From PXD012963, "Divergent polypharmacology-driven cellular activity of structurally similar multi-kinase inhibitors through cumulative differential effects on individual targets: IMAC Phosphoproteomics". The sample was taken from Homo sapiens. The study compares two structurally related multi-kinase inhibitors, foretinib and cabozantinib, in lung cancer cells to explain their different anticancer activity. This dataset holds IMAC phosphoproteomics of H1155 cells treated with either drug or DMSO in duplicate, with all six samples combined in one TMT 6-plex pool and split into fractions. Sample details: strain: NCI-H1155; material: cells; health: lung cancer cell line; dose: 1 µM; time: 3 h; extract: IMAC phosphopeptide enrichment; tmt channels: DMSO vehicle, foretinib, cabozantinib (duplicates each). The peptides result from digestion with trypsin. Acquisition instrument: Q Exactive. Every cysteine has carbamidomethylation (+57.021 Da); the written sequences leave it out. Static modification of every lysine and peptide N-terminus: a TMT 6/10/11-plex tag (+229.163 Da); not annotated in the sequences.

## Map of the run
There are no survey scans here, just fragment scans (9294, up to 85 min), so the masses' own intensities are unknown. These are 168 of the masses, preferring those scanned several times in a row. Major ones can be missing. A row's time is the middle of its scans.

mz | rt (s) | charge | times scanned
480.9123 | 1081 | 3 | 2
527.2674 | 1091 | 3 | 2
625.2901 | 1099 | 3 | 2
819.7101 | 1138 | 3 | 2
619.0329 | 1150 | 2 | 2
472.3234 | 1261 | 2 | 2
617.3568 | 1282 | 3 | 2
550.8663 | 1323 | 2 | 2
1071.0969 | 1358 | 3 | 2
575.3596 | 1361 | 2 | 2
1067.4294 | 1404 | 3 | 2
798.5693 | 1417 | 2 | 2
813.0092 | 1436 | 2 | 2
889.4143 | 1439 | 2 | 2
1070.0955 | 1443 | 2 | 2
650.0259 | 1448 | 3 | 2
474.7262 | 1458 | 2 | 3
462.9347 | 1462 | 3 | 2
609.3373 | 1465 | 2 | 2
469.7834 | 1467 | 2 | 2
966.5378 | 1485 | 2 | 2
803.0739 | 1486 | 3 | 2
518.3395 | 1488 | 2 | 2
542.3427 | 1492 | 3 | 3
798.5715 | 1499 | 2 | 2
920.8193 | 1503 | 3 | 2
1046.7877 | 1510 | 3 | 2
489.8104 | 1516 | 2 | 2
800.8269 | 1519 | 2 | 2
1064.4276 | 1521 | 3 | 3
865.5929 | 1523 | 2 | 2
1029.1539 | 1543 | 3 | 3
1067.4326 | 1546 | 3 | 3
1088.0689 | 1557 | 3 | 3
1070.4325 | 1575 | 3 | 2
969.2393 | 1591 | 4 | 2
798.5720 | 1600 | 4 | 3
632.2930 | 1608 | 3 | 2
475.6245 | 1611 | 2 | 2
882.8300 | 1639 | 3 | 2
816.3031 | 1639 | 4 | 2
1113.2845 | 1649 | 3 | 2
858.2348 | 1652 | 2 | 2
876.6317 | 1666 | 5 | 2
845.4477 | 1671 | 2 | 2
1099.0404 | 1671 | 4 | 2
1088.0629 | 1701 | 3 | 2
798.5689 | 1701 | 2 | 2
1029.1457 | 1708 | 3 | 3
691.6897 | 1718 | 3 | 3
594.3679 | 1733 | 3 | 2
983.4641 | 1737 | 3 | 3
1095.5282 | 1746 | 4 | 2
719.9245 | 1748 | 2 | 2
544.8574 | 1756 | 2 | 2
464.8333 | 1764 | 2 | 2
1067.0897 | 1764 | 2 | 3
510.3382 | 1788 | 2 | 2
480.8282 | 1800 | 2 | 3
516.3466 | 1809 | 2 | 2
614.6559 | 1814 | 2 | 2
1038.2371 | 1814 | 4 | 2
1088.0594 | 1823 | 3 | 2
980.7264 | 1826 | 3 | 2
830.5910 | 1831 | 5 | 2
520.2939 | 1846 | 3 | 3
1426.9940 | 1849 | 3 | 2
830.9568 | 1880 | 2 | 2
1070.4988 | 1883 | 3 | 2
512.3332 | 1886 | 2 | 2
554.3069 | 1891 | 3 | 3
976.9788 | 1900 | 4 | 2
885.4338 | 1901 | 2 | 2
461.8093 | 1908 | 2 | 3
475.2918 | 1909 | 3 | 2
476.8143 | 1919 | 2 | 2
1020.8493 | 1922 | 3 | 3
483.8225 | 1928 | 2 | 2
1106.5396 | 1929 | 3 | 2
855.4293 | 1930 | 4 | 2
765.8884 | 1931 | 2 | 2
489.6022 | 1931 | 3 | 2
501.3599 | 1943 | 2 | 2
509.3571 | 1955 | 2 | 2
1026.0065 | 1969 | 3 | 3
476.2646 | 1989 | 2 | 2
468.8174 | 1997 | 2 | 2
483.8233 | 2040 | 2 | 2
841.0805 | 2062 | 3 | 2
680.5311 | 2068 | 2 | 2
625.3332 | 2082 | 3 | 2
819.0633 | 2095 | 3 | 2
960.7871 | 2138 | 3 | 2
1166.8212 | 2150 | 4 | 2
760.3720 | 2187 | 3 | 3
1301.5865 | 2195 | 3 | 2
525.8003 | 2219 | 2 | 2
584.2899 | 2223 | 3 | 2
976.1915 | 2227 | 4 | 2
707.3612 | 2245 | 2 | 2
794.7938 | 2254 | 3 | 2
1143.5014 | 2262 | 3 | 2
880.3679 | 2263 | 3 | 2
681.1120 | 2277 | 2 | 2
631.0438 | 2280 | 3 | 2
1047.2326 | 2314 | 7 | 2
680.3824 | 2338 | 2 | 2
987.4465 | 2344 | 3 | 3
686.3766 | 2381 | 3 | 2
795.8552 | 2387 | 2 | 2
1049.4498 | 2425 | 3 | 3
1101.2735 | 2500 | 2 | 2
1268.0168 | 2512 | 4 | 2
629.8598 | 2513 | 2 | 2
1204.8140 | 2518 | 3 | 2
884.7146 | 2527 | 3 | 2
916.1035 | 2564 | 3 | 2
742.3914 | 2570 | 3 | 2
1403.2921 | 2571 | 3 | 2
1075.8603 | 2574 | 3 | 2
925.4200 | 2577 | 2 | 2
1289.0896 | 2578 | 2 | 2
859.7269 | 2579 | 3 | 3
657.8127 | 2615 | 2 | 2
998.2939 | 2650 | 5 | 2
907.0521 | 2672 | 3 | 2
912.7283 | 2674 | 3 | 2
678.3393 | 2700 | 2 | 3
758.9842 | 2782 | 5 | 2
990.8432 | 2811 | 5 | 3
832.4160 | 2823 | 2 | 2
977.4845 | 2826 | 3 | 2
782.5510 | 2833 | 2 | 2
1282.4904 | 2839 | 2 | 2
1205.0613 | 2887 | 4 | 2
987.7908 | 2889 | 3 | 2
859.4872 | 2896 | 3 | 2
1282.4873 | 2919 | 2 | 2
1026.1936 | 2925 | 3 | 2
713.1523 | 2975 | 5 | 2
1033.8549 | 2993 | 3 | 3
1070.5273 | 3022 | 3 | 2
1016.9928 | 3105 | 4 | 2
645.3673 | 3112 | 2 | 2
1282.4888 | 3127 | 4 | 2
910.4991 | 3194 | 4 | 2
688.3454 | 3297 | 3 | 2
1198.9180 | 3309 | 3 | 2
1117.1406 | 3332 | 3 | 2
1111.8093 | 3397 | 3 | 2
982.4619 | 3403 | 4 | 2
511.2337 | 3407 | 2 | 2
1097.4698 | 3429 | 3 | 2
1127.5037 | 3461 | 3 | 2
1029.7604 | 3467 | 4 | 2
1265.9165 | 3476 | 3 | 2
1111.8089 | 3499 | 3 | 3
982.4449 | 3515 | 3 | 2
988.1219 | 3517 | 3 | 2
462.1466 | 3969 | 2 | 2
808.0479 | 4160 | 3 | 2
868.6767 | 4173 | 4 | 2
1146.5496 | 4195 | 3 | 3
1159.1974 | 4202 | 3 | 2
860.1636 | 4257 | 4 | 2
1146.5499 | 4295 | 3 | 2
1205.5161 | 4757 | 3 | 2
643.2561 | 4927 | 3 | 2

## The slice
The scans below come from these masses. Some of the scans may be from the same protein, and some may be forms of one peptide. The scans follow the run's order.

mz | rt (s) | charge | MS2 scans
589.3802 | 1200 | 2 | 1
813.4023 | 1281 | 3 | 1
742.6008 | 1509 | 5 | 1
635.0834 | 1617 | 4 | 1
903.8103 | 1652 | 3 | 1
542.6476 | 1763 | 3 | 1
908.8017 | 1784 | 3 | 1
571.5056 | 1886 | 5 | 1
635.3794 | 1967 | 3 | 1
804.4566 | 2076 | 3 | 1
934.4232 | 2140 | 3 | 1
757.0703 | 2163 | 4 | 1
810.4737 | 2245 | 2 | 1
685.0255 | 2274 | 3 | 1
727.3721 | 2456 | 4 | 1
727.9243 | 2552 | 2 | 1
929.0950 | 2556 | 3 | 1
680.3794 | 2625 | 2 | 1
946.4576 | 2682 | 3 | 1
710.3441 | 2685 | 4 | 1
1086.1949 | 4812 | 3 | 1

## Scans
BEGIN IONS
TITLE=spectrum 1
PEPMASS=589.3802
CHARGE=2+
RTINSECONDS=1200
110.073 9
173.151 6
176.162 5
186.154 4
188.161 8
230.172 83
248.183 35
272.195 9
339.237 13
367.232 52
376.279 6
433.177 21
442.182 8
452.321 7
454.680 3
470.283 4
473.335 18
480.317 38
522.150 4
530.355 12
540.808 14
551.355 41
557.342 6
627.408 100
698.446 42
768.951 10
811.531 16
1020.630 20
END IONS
What each peak is: 376.28 [y1], 473.34 [y2], 530.36 [y3], 627.41 [y4], 698.45 [y5], 811.53 [y6], 367.23 [b1], 480.32 [b2], 551.36 [b3], 339.24 [a1], 452.32 [a2], 110.07 [H immonium], 230.17 [cleaved tag]
Leading candidate: HIAPGPK
Reliability: confident
Protein: Synemin (SYNM, O15061)

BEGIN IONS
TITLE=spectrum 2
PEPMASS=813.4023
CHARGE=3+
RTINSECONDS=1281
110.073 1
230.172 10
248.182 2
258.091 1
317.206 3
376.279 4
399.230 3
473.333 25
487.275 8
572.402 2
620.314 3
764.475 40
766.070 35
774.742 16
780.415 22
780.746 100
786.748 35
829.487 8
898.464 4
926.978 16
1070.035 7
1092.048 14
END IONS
What each peak is: 376.28 [y1], 473.33 [y2], 572.40 [y3], 829.49 [y5], 898.46 [y14^2], 926.98 [y15^2], 317.21 [b1], 487.28 [b3-98], 399.23 [b6-98^2], 620.31 [b10-98^2], 780.42 [precursor-98^3], 230.17 [cleaved tag], 780.75 [precursor-98^3 isotope]
Leading candidate: STS(ph)GPRPGCQPSSPCVPK via the M+1 peak
Reliability: leaning
Other possibilities: ST(ph)SGPRPGCQPSSPCVPK via the M+1 peak, doubtful
Protein: TRAF-type zinc finger domain-containing protein 1 (TRAFD1, O14545)

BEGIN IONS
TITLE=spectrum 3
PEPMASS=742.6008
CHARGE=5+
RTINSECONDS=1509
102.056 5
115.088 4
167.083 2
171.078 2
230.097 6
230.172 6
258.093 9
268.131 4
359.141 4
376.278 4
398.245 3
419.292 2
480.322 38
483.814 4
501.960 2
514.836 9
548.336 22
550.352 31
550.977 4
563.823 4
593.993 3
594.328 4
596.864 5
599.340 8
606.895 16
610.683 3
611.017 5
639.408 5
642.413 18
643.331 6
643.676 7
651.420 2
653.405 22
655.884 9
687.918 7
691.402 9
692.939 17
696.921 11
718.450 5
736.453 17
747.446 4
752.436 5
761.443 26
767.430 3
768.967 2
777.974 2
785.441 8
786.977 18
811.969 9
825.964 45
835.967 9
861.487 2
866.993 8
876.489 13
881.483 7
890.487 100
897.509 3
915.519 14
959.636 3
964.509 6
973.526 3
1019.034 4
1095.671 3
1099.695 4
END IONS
What each peak is: 376.28 [y1], 959.64 [y4], 563.82 [y5^2], 599.34 [y6^2], 655.88 [y7^2], 691.40 [y8^2], 785.44 [y10^2], 835.97 [y11^2], 964.51 [y13^2], 480.32 [b2], 419.29 [b3^2], 483.81 [b4^2], 1095.67 [b5], 548.34 [b5^2], 596.86 [b6^2], 398.25 [b6^3], 653.41 [b7^2], 696.92 [b8^2], 761.44 [b9^2], 825.96 [b10^2], 550.98 [b10^3], 890.49 [b11^2], 593.99 [b11^3], 1019.03 [b13^2], 514.84 [y5-98^2], 1099.70 [y6-98], 550.35 [y6-98^2], 606.90 [y7-98^2], 642.41 [y8-98^2], 692.94 [y9-98^2], 736.45 [y10-98^2], 786.98 [y11-98^2], 866.99 [y12-98^2], 915.52 [y13-98^2], 687.92 [b8-18^2], 752.44 [b9-18^2], 881.48 [b11-18^2], 230.10 [int(PC-28)], 258.09 [int(PC)], 359.14 [int(PCT)], 102.06 [E immonium], 230.17 [cleaved tag], 594.33 [b11^3 isotope]
Leading candidate: HIKEEPLSEEEPCTSTAIAS(ph)PEKK via the M+2 peak
Reliability: fairly confident
Protein: Nucleolar protein 58 (NOP58, Q9Y2X3)

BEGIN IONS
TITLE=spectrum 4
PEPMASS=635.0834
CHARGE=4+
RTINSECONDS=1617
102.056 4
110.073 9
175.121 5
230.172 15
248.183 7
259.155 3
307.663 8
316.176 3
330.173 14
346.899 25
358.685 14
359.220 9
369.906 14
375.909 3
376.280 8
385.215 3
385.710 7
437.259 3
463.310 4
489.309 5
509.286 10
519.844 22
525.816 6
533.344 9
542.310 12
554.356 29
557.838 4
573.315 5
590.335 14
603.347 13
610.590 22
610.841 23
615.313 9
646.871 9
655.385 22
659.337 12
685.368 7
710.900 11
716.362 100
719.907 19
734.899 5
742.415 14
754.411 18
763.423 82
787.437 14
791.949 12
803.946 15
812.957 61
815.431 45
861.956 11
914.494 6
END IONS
What each peak is: 175.12 [y1], 519.84 [y7^2], 346.90 [y7^3], 603.35 [y8^2], 861.96 [y13^2], 359.22 [b1], 659.34 [b3], 716.36 [b4], 815.43 [b5], 914.49 [b6], 554.36 [y8-98^2], 655.39 [y10-98^2], 719.91 [y11-98^2], 763.42 [y12-98^2], 812.96 [y13-98^2], 787.44 [a5], 610.59 [precursor-98^4], 102.06 [E immonium], 230.17 [cleaved tag], 610.84 [precursor-98^4 isotope]
Leading candidate: EWNGVVSESDS(ph)PVKRPGR
Reliability: confident
Protein: DNA ligase 1 (LIG1, P18858)

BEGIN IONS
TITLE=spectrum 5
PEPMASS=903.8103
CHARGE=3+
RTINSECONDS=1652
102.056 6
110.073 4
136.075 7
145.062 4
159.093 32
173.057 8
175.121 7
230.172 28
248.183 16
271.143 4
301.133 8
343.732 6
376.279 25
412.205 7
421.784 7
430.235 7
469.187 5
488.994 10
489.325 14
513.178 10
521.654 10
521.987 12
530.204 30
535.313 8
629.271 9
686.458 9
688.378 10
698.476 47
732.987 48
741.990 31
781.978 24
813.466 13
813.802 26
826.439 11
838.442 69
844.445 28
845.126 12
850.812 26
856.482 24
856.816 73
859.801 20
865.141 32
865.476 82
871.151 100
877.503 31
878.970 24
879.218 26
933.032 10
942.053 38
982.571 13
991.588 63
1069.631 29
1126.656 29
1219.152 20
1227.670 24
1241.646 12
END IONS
What each peak is: none
Leading candidate: unassigned

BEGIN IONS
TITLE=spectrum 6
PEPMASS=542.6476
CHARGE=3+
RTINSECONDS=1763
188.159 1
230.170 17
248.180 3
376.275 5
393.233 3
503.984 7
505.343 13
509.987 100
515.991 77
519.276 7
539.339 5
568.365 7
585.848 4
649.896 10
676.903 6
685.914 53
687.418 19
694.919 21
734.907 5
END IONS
What each peak is: 376.28 [y1], 539.34 [y2], 505.34 [y4^2], 393.23 [b1], 568.37 [y6-98^2], 519.28 [b3-98], 509.99 [precursor-98^3], 230.17 [cleaved tag]
Leading candidate: YGS(ph)LKYK
Reliability: confident
Protein: Receptor expression-enhancing protein 3 (REEP3, Q6NUK4)

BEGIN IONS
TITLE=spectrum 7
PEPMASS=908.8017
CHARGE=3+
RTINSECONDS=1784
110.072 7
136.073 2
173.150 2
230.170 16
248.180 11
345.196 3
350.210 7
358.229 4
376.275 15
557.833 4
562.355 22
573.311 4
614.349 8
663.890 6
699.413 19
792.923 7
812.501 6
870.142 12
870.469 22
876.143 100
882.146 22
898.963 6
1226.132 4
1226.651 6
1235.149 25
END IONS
What each peak is: 376.28 [y1], 562.36 [y2], 699.41 [y3], 350.21 [y3^2], 812.50 [y4], 358.23 [b1], 614.35 [b7-98^2], 792.92 [b10-98^2], 876.14 [precursor-98^3], 110.07 [H immonium], 230.17 [cleaved tag]
Leading candidate: QQSKS(ph)NNVEETEIHWK
Reliability: leaning
Other possibilities: QQS(ph)KSNNVEETEIHWK, doubtful
Protein: Protein TASOR (TASOR, Q9UK61)

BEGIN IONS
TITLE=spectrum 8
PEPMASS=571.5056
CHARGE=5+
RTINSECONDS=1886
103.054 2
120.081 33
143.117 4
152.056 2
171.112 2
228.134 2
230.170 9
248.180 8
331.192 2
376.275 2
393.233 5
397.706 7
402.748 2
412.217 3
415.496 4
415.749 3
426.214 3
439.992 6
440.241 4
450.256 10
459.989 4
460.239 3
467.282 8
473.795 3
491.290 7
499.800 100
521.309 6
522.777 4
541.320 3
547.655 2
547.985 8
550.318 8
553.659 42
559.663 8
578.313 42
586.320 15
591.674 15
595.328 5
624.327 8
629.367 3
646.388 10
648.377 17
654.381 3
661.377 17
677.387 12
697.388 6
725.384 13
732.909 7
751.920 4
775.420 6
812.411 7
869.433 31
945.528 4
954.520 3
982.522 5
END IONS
What each peak is: 376.28 [y1], 402.75 [y5^2], 499.80 [y7^2], 586.32 [y14^3], 624.33 [y15^3], 393.23 [b1], 450.26 [b2], 578.31 [b3], 725.38 [b4], 812.41 [b5], 869.43 [b6], 982.52 [b7], 491.29 [y7-17^2], 541.32 [y8-98^2], 646.39 [y10-98^2], 550.32 [a3], 697.39 [a4], 954.52 [a7], 143.12 [int(GL-28)], 171.11 [int(GL)], 228.13 [int(LN)], 120.08 [F immonium], 230.17 [cleaved tag]
Leading candidate: YGQFSGLNPGGRPIT(ph)PPRNSAK via the M+1 peak
Reliability: confident
Protein: Serine/threonine-protein phosphatase PP1-alpha catalytic subunit (PPP1CA, P62136)

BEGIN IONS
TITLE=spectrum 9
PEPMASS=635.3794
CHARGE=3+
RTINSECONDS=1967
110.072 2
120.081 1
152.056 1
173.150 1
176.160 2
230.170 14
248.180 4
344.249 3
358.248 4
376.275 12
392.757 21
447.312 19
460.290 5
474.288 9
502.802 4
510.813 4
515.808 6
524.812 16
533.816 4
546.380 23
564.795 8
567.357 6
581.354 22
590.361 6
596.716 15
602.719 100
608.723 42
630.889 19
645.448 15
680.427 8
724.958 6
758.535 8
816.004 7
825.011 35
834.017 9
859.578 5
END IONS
What each peak is: 376.28 [y1], 447.31 [y2], 546.38 [y3], 645.45 [y4], 758.54 [y5], 859.58 [y6], 358.25 [b2^2], 724.96 [y9-98^2], 392.76 [b3-98^2], 474.29 [b4-98^2], 524.81 [b5-98^2], 564.80 [b5-18^2], 581.35 [b6-98^2], 630.89 [b7-98^2], 680.43 [b8-98^2], 602.72 [precursor-98^3], 230.17 [cleaved tag]
Leading candidate: QKS(ph)YTLVVAK
Reliability: confident
Protein: Band 4.1-like protein 2 (EPB41L2, O43491)

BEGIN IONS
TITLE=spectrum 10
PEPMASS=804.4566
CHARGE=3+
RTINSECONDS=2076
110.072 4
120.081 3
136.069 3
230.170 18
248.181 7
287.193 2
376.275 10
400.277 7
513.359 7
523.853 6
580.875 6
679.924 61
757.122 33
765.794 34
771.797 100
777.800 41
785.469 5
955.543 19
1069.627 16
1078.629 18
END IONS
What each peak is: 376.28 [y1], 523.85 [y5^2], 580.88 [y6^2], 679.92 [y8^2], 287.19 [b1], 400.28 [b2], 513.36 [b3], 785.47 [b6], 955.54 [b8-98], 771.80 [precursor-98^3], 230.17 [cleaved tag]
Leading candidate: GLLSGQTS(ph)PTNAKLEK
Reliability: fairly confident
Other possibilities: GLLSGQT(ph)SPTNAKLEK, doubtful
Protein: BLOC-1-related complex subunit 5 (BORCS5, Q969J3)

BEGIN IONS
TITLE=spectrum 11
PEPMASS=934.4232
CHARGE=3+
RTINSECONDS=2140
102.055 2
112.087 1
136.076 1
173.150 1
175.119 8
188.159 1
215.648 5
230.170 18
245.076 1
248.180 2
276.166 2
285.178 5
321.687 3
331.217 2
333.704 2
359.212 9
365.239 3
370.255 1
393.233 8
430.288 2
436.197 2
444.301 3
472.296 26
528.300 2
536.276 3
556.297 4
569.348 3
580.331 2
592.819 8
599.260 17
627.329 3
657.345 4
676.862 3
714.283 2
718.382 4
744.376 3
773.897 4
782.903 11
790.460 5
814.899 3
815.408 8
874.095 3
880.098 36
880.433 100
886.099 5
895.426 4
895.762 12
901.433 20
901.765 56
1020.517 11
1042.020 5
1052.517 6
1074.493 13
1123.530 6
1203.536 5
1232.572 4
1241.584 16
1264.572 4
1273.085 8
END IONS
What each peak is: 175.12 [y1], 276.17 [y2], 436.20 [y3], 599.26 [y4], 714.28 [y5], 536.28 [y6^2], 592.82 [y7^2], 393.23 [b1], 556.30 [b2], 657.35 [b3], 744.38 [b4], 815.41 [b5], 1074.49 [b8], 1203.54 [b9], 627.33 [y8-98^2], 676.86 [y9-98^2], 814.90 [y11-98^2], 1052.52 [b15-98^2], 365.24 [a1], 528.30 [a2], 901.43 [precursor-98^3], 102.06 [E immonium], 112.09 [R-17 immonium], 136.08 [Y immonium], 230.17 [cleaved tag], 901.77 [precursor-98^3 isotope]
Leading candidate: YYTSASGDEM(ox)VS(ph)LKDYCTR via the M+1 peak
Reliability: confident
Protein: Heat shock protein HSP 90-alpha (HSP90AA1, P07900)

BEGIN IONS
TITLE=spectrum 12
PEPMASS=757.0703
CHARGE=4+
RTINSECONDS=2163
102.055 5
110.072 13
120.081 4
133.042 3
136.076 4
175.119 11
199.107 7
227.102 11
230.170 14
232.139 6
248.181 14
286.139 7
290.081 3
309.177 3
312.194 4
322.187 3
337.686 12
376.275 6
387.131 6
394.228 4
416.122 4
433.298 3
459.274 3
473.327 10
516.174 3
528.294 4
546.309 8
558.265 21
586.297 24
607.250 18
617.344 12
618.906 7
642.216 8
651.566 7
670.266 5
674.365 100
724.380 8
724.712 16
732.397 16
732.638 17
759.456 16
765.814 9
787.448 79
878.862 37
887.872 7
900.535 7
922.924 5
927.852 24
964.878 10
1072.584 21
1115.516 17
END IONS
What each peak is: 175.12 [y1], 232.14 [y2], 586.30 [y5], 607.25 [y10^2], 651.57 [y16^3], 459.27 [b3], 546.31 [b4], 617.34 [b5], 674.37 [b6], 787.45 [b7], 900.54 [b8], 1072.58 [b10], 1115.52 [y10-98], 558.27 [y10-98^2], 670.27 [y12-98^2], 927.85 [y16-98^2], 528.29 [b4-18], 759.46 [a7], 199.11 [int(PE-28)], 227.10 [int(PE)], 286.14 [int(LGD)], 290.08 [int(EC)], 387.13 [int(PEC)], 516.17 [int(PECE)], 102.06 [E immonium], 110.07 [H immonium], 133.04 [C(cam) immonium], 230.17 [cleaved tag]
Leading candidate: ATGSAGLLGDPECEGS(ph)PPEHS(ph)PEQGR via the M+1 peak
Reliability: fairly confident
Protein: Brefeldin A-inhibited guanine nucleotide-exchange protein 3 (ARFGEF3, Q5TH69)

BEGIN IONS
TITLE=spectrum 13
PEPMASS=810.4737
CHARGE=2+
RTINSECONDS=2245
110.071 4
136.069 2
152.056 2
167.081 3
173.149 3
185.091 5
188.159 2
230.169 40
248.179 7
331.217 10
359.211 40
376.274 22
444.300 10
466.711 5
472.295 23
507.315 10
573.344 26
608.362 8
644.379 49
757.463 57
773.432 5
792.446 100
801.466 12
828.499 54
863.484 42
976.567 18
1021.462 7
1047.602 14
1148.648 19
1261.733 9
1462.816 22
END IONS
What each peak is: 376.27 [y1], 507.32 [y2], 608.36 [y3], 792.45 [y5], 863.48 [y6], 976.57 [y7], 1047.60 [y8], 1148.65 [y9], 1261.73 [y10], 359.21 [b1], 472.30 [b2], 573.34 [b3], 644.38 [b4], 757.46 [b5], 828.50 [b6], 331.22 [a1], 444.30 [a2], 801.47 [precursor-18^2], 167.08 [int(PS-18)], 185.09 [int(PS)], 230.17 [cleaved tag]
Leading candidate: EITALAPSTMK
Reliability: confident
Protein: Actin, cytoplasmic 1 (ACTB, P60709) (or a close relative)

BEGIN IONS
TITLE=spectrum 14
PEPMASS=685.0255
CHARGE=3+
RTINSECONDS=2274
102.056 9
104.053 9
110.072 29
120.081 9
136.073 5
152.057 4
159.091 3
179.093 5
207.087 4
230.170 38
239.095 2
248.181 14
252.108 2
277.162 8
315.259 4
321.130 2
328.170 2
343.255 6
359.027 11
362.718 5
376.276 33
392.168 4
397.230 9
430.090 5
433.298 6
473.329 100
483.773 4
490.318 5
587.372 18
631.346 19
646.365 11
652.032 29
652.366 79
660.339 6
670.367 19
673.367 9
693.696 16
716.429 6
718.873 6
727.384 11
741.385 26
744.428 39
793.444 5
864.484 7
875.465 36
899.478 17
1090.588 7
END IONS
What each peak is: 376.28 [y1], 473.33 [y2], 587.37 [y3], 362.72 [y4^2], 343.26 [b1], 631.35 [b4], 744.43 [b5], 875.47 [b6], 397.23 [y5-98^2], 864.48 [y6-98], 315.26 [a1], 716.43 [a5], 252.11 [int(HN)], 104.05 [M immonium], 110.07 [H immonium], 230.17 [cleaved tag]
Leading candidate: LCAGIMITAS(ph)HNPK via the M+2 peak
Reliability: fairly confident
Protein: Phosphopentomutase (PGM2, Q96G03)

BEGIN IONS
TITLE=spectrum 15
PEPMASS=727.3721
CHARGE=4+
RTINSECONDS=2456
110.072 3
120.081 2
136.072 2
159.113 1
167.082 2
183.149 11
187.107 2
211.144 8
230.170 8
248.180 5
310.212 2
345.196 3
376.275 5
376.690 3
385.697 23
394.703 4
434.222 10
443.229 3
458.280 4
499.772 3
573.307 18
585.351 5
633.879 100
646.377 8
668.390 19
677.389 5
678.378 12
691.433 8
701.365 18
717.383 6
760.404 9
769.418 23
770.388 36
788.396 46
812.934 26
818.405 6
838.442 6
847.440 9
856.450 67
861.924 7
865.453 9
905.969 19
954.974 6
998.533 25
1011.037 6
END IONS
What each peak is: 376.28 [y1], 691.43 [y4], 585.35 [y8^2], 633.88 [y9^2], 717.38 [y10^2], 818.41 [y12^2], 861.92 [y13^2], 954.97 [y15^2], 345.20 [b1], 458.28 [b2], 573.31 [b3], 701.37 [b4], 788.40 [b5], 998.53 [b7], 668.39 [y10-98^2], 769.42 [y12-98^2], 812.93 [y13-98^2], 856.45 [y14-98^2], 770.39 [b5-18], 760.40 [a5], 159.11 [int(VS-28)], 183.15 [int(PL-28)], 187.11 [int(VS)], 211.14 [int(PL)], 310.21 [int(PLV)], 120.08 [F immonium], 230.17 [cleaved tag]
Leading candidate: DLDQSPLVSSSDS(ph)PPRPQPAFK
Reliability: confident
Protein: Reticulon-4 (RTN4, Q9NQC3)

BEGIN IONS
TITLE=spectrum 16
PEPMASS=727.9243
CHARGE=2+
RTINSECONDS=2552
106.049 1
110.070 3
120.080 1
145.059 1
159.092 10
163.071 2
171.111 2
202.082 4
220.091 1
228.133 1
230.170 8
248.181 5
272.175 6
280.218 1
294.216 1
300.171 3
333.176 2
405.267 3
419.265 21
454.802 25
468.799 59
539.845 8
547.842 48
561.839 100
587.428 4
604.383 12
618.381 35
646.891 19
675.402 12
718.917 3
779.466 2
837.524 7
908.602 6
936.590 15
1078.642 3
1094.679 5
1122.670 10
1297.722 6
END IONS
What each peak is: 106.05 [y1], 163.07 [y2], 220.09 [y3], 333.18 [y4], 587.43 [b1], 837.52 [b3], 936.59 [b4], 468.80 [b4^2], 1122.67 [b5], 561.84 [b5^2], 618.38 [b6^2], 646.89 [b7^2], 675.40 [b8^2], 145.06 [y2-18], 202.08 [y3-18], 908.60 [a4], 1094.68 [a5], 718.92 [precursor-18^2], 171.11 [int(IG)], 228.13 [int(IGG)], 272.18 [int(WI-28)], 300.17 [int(WI)], 159.09 [W immonium], 230.17 [cleaved tag]
Leading candidate: KYSVWIGGS
Reliability: confident
Protein: Actin, cytoplasmic 1 (ACTB, P60709) (or a close relative)

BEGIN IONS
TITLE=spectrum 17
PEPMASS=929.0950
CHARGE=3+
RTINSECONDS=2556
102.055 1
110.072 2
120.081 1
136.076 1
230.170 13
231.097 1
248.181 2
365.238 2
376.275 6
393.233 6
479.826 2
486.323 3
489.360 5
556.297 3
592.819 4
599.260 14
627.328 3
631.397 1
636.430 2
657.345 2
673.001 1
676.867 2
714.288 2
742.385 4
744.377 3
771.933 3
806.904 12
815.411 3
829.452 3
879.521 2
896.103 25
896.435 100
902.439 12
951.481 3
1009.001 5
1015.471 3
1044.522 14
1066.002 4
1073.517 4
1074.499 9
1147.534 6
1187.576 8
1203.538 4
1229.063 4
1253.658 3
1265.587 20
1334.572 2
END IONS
What each peak is: 599.26 [y4], 714.29 [y5], 592.82 [y7^2], 393.23 [b1], 556.30 [b2], 657.35 [b3], 744.38 [b4], 815.41 [b5], 902.44 [b6], 1074.50 [b8], 1203.54 [b9], 1334.57 [b10], 1253.66 [y8-98], 627.33 [y8-98^2], 676.87 [y9-98^2], 742.39 [y10-98^2], 806.90 [y11-98^2], 1015.47 [y16-98^2], 1066.00 [y17-98^2], 1147.53 [y18-98^2], 1044.52 [b15-98^2], 365.24 [a1], 896.10 [precursor-98^3], 102.06 [E immonium], 136.08 [Y immonium], 230.17 [cleaved tag], 896.44 [precursor-98^3 isotope]
Leading candidate: YYTSASGDEMVS(ph)LKDYCTR via the M+1 peak
Reliability: confident
Protein: Heat shock protein HSP 90-alpha (HSP90AA1, P07900)

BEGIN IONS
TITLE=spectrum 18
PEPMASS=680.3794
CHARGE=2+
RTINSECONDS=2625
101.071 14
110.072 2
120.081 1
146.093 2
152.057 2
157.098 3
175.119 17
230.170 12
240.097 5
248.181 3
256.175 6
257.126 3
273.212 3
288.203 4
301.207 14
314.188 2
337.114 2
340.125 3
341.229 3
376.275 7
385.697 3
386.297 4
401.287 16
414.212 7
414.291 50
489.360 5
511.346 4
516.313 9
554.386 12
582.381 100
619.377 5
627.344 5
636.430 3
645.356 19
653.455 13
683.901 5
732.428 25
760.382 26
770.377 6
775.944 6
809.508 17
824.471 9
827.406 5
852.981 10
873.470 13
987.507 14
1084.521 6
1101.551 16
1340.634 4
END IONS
What each peak is: 175.12 [y1], 288.20 [y2], 401.29 [y3], 516.31 [y4], 645.36 [y5], 760.38 [y6], 301.21 [b1], 414.29 [b2], 627.34 [y5-18], 273.21 [a1], 386.30 [a2], 230.17 [cleaved tag]
Leading candidate: ALWDEDLLR
Reliability: confident
Protein: StAR-related lipid transfer protein 8 (STARD8, Q92502)

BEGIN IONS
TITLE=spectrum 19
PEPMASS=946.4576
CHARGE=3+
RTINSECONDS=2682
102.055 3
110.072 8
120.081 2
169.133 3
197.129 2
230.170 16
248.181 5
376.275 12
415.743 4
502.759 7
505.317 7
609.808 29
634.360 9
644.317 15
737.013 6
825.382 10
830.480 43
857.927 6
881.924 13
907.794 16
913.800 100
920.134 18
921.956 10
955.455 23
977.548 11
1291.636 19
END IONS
What each peak is: 376.28 [y1], 505.32 [y2], 634.36 [y3], 830.48 [y5], 415.74 [y5^2], 977.55 [y6], 502.76 [b7^2], 609.81 [b9^2], 644.32 [b10-98^2], 825.38 [b13-98^2], 881.92 [b14-98^2], 955.46 [b15-98^2], 913.80 [precursor-98^3], 169.13 [int(PV-28)], 197.13 [int(PV)], 102.06 [E immonium], 120.08 [F immonium], 230.17 [cleaved tag]
Leading candidate: GSCNLSRVDS(ph)TTCLFPVEEK
Reliability: fairly confident
Protein: Glutamine--fructose-6-phosphate aminotransferase [isomerizing] 1 (GFPT1, Q06210)

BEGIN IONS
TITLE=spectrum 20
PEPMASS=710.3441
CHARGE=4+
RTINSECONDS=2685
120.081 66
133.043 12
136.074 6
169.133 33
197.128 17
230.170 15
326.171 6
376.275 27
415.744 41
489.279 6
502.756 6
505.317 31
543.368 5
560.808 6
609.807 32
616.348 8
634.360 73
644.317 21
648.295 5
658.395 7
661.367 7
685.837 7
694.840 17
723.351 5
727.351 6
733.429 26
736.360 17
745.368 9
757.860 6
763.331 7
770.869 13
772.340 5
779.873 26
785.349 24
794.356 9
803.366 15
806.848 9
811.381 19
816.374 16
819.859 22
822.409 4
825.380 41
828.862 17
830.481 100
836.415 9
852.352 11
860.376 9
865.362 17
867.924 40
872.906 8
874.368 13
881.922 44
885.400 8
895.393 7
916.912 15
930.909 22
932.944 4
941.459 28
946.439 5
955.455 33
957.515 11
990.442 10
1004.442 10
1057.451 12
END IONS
What each peak is: 376.28 [y1], 505.32 [y2], 634.36 [y3], 733.43 [y4], 830.48 [y5], 415.74 [y5^2], 489.28 [y6^2], 648.30 [b4], 502.76 [b7^2], 609.81 [b9^2], 794.36 [b12^2], 874.37 [b13^2], 930.91 [b14^2], 1004.44 [b15^2], 616.35 [y3-18], 644.32 [b10-98^2], 694.84 [b11-98^2], 745.37 [b12-98^2], 785.35 [b12-18^2], 825.38 [b13-98^2], 865.36 [b13-18^2], 881.92 [b14-98^2], 955.46 [b15-98^2], 169.13 [int(PV-28)], 197.13 [int(PV)], 326.17 [int(PVE)], 120.08 [F immonium], 133.04 [C(cam) immonium], 230.17 [cleaved tag]
Leading candidate: GSCNLSRVDS(ph)TTCLFPVEEK via the M+1 peak
Reliability: fairly confident
Protein: Glutamine--fructose-6-phosphate aminotransferase [isomerizing] 1 (GFPT1, Q06210)

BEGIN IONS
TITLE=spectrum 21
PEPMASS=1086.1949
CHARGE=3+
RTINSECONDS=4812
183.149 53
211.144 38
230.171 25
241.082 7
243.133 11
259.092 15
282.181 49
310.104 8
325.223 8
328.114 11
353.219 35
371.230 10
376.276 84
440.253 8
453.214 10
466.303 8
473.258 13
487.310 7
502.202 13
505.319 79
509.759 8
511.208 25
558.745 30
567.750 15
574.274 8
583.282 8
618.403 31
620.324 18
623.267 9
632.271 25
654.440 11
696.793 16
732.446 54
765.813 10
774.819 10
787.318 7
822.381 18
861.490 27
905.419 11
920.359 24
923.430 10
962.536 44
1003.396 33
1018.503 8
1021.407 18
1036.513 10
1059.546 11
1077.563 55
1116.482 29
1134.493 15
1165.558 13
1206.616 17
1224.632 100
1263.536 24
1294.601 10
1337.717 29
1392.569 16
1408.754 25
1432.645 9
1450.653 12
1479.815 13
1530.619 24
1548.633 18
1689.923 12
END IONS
What each peak is: 376.28 [y1], 505.32 [y2], 618.40 [y3], 732.45 [y4], 861.49 [y5], 962.54 [y6], 1077.56 [y7], 1224.63 [y8], 1337.72 [y9], 1408.75 [y10], 1689.92 [y13], 920.36 [b6], 1021.41 [b7], 1134.49 [b8], 1263.54 [b9], 1392.57 [b10], 487.31 [y2-18], 1059.55 [y7-18], 1206.62 [y8-18], 473.26 [b3-98], 620.32 [b4-98], 787.32 [b5-18], 822.38 [b6-98], 923.43 [b7-98], 1003.40 [b7-18], 1036.51 [b8-98], 1116.48 [b8-18], 1165.56 [b9-98], 1294.60 [b10-98], 1548.63 [b12-18], 183.15 [int(PI-28)], 211.14 [int(PI)], 241.08 [int(EE-18)], 243.13 [int(LE)], 259.09 [int(EE)], 282.18 [int(PIA)], 353.22 [int(PIAA)], 466.30 [int(PIAAI)], 230.17 [cleaved tag]
Leading candidate: SSS(ph)FSDTLEESSPIAAIFDTENLEK via the M+1 peak
Reliability: doubtful
Other possibilities: S(ph)SSFSDTLEESSPIAAIFDTENLEK via the M+1 peak, doubtful; SS(ph)SFSDTLEESSPIAAIFDTENLEK via the M+1 peak, doubtful
Protein: Desmoplakin (DSP, P15924)

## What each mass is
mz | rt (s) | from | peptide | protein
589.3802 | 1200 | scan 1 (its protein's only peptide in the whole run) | HIAPGPK | SYNM (rests on one peptide)
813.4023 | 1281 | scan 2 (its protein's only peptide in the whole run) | STS(ph)GPRPGCQPSSPCVPK via the M+1 peak (site uncertain) | TRAFD1 (rests on one peptide)
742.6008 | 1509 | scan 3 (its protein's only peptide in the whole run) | HIKEEPLSEEEPCTSTAIAS(ph)PEKK via the M+2 peak | NOP58 (rests on one peptide)
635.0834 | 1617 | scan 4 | EWNGVVSESDS(ph)PVKRPGR | LIG1
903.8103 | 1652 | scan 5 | unknown | -
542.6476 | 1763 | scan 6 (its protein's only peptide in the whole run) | YGS(ph)LKYK | REEP3 (rests on one peptide)
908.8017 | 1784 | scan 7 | QQSKS(ph)NNVEETEIHWK (site uncertain) | TASOR
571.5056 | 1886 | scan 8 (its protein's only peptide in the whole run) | YGQFSGLNPGGRPIT(ph)PPRNSAK via the M+1 peak | PPP1CA (rests on one peptide)
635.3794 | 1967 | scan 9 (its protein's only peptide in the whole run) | QKS(ph)YTLVVAK | EPB41L2 (rests on one peptide)
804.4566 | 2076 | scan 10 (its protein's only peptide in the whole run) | GLLSGQTS(ph)PTNAKLEK (site uncertain) | BORCS5 (rests on one peptide)
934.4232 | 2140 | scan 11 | YYTSASGDEM(ox)VS(ph)LKDYCTR via the M+1 peak | HSP90AA1
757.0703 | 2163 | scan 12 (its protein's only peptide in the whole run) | ATGSAGLLGDPECEGS(ph)PPEHS(ph)PEQGR via the M+1 peak | ARFGEF3 (rests on one peptide)
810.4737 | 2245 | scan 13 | EITALAPSTMK | ACTB (or a close relative)
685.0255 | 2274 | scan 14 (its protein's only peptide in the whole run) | LCAGIMITAS(ph)HNPK via the M+2 peak | PGM2 (rests on one peptide)
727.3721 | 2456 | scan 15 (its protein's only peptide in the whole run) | DLDQSPLVSSSDS(ph)PPRPQPAFK | RTN4 (rests on one peptide)
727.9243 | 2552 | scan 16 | KYSVWIGGS | ACTB (or a close relative)
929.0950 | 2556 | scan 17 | YYTSASGDEMVS(ph)LKDYCTR via the M+1 peak | HSP90AA1
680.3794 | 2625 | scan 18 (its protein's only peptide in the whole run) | ALWDEDLLR | STARD8 (rests on one peptide)
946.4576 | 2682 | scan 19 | GSCNLSRVDS(ph)TTCLFPVEEK | GFPT1
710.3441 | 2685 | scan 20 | GSCNLSRVDS(ph)TTCLFPVEEK via the M+1 peak | GFPT1
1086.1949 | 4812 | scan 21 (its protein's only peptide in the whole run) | SSS(ph)FSDTLEESSPIAAIFDTENLEK via the M+1 peak (site uncertain) | DSP (rests on one peptide)

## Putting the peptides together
- Scans 13 and 16: 2 peptides of Actin, cytoplasmic 1 (ACTB, P60709). These scans cover residues 316-326 and 336-344 of its 375 residues. Each could also come from a close relative.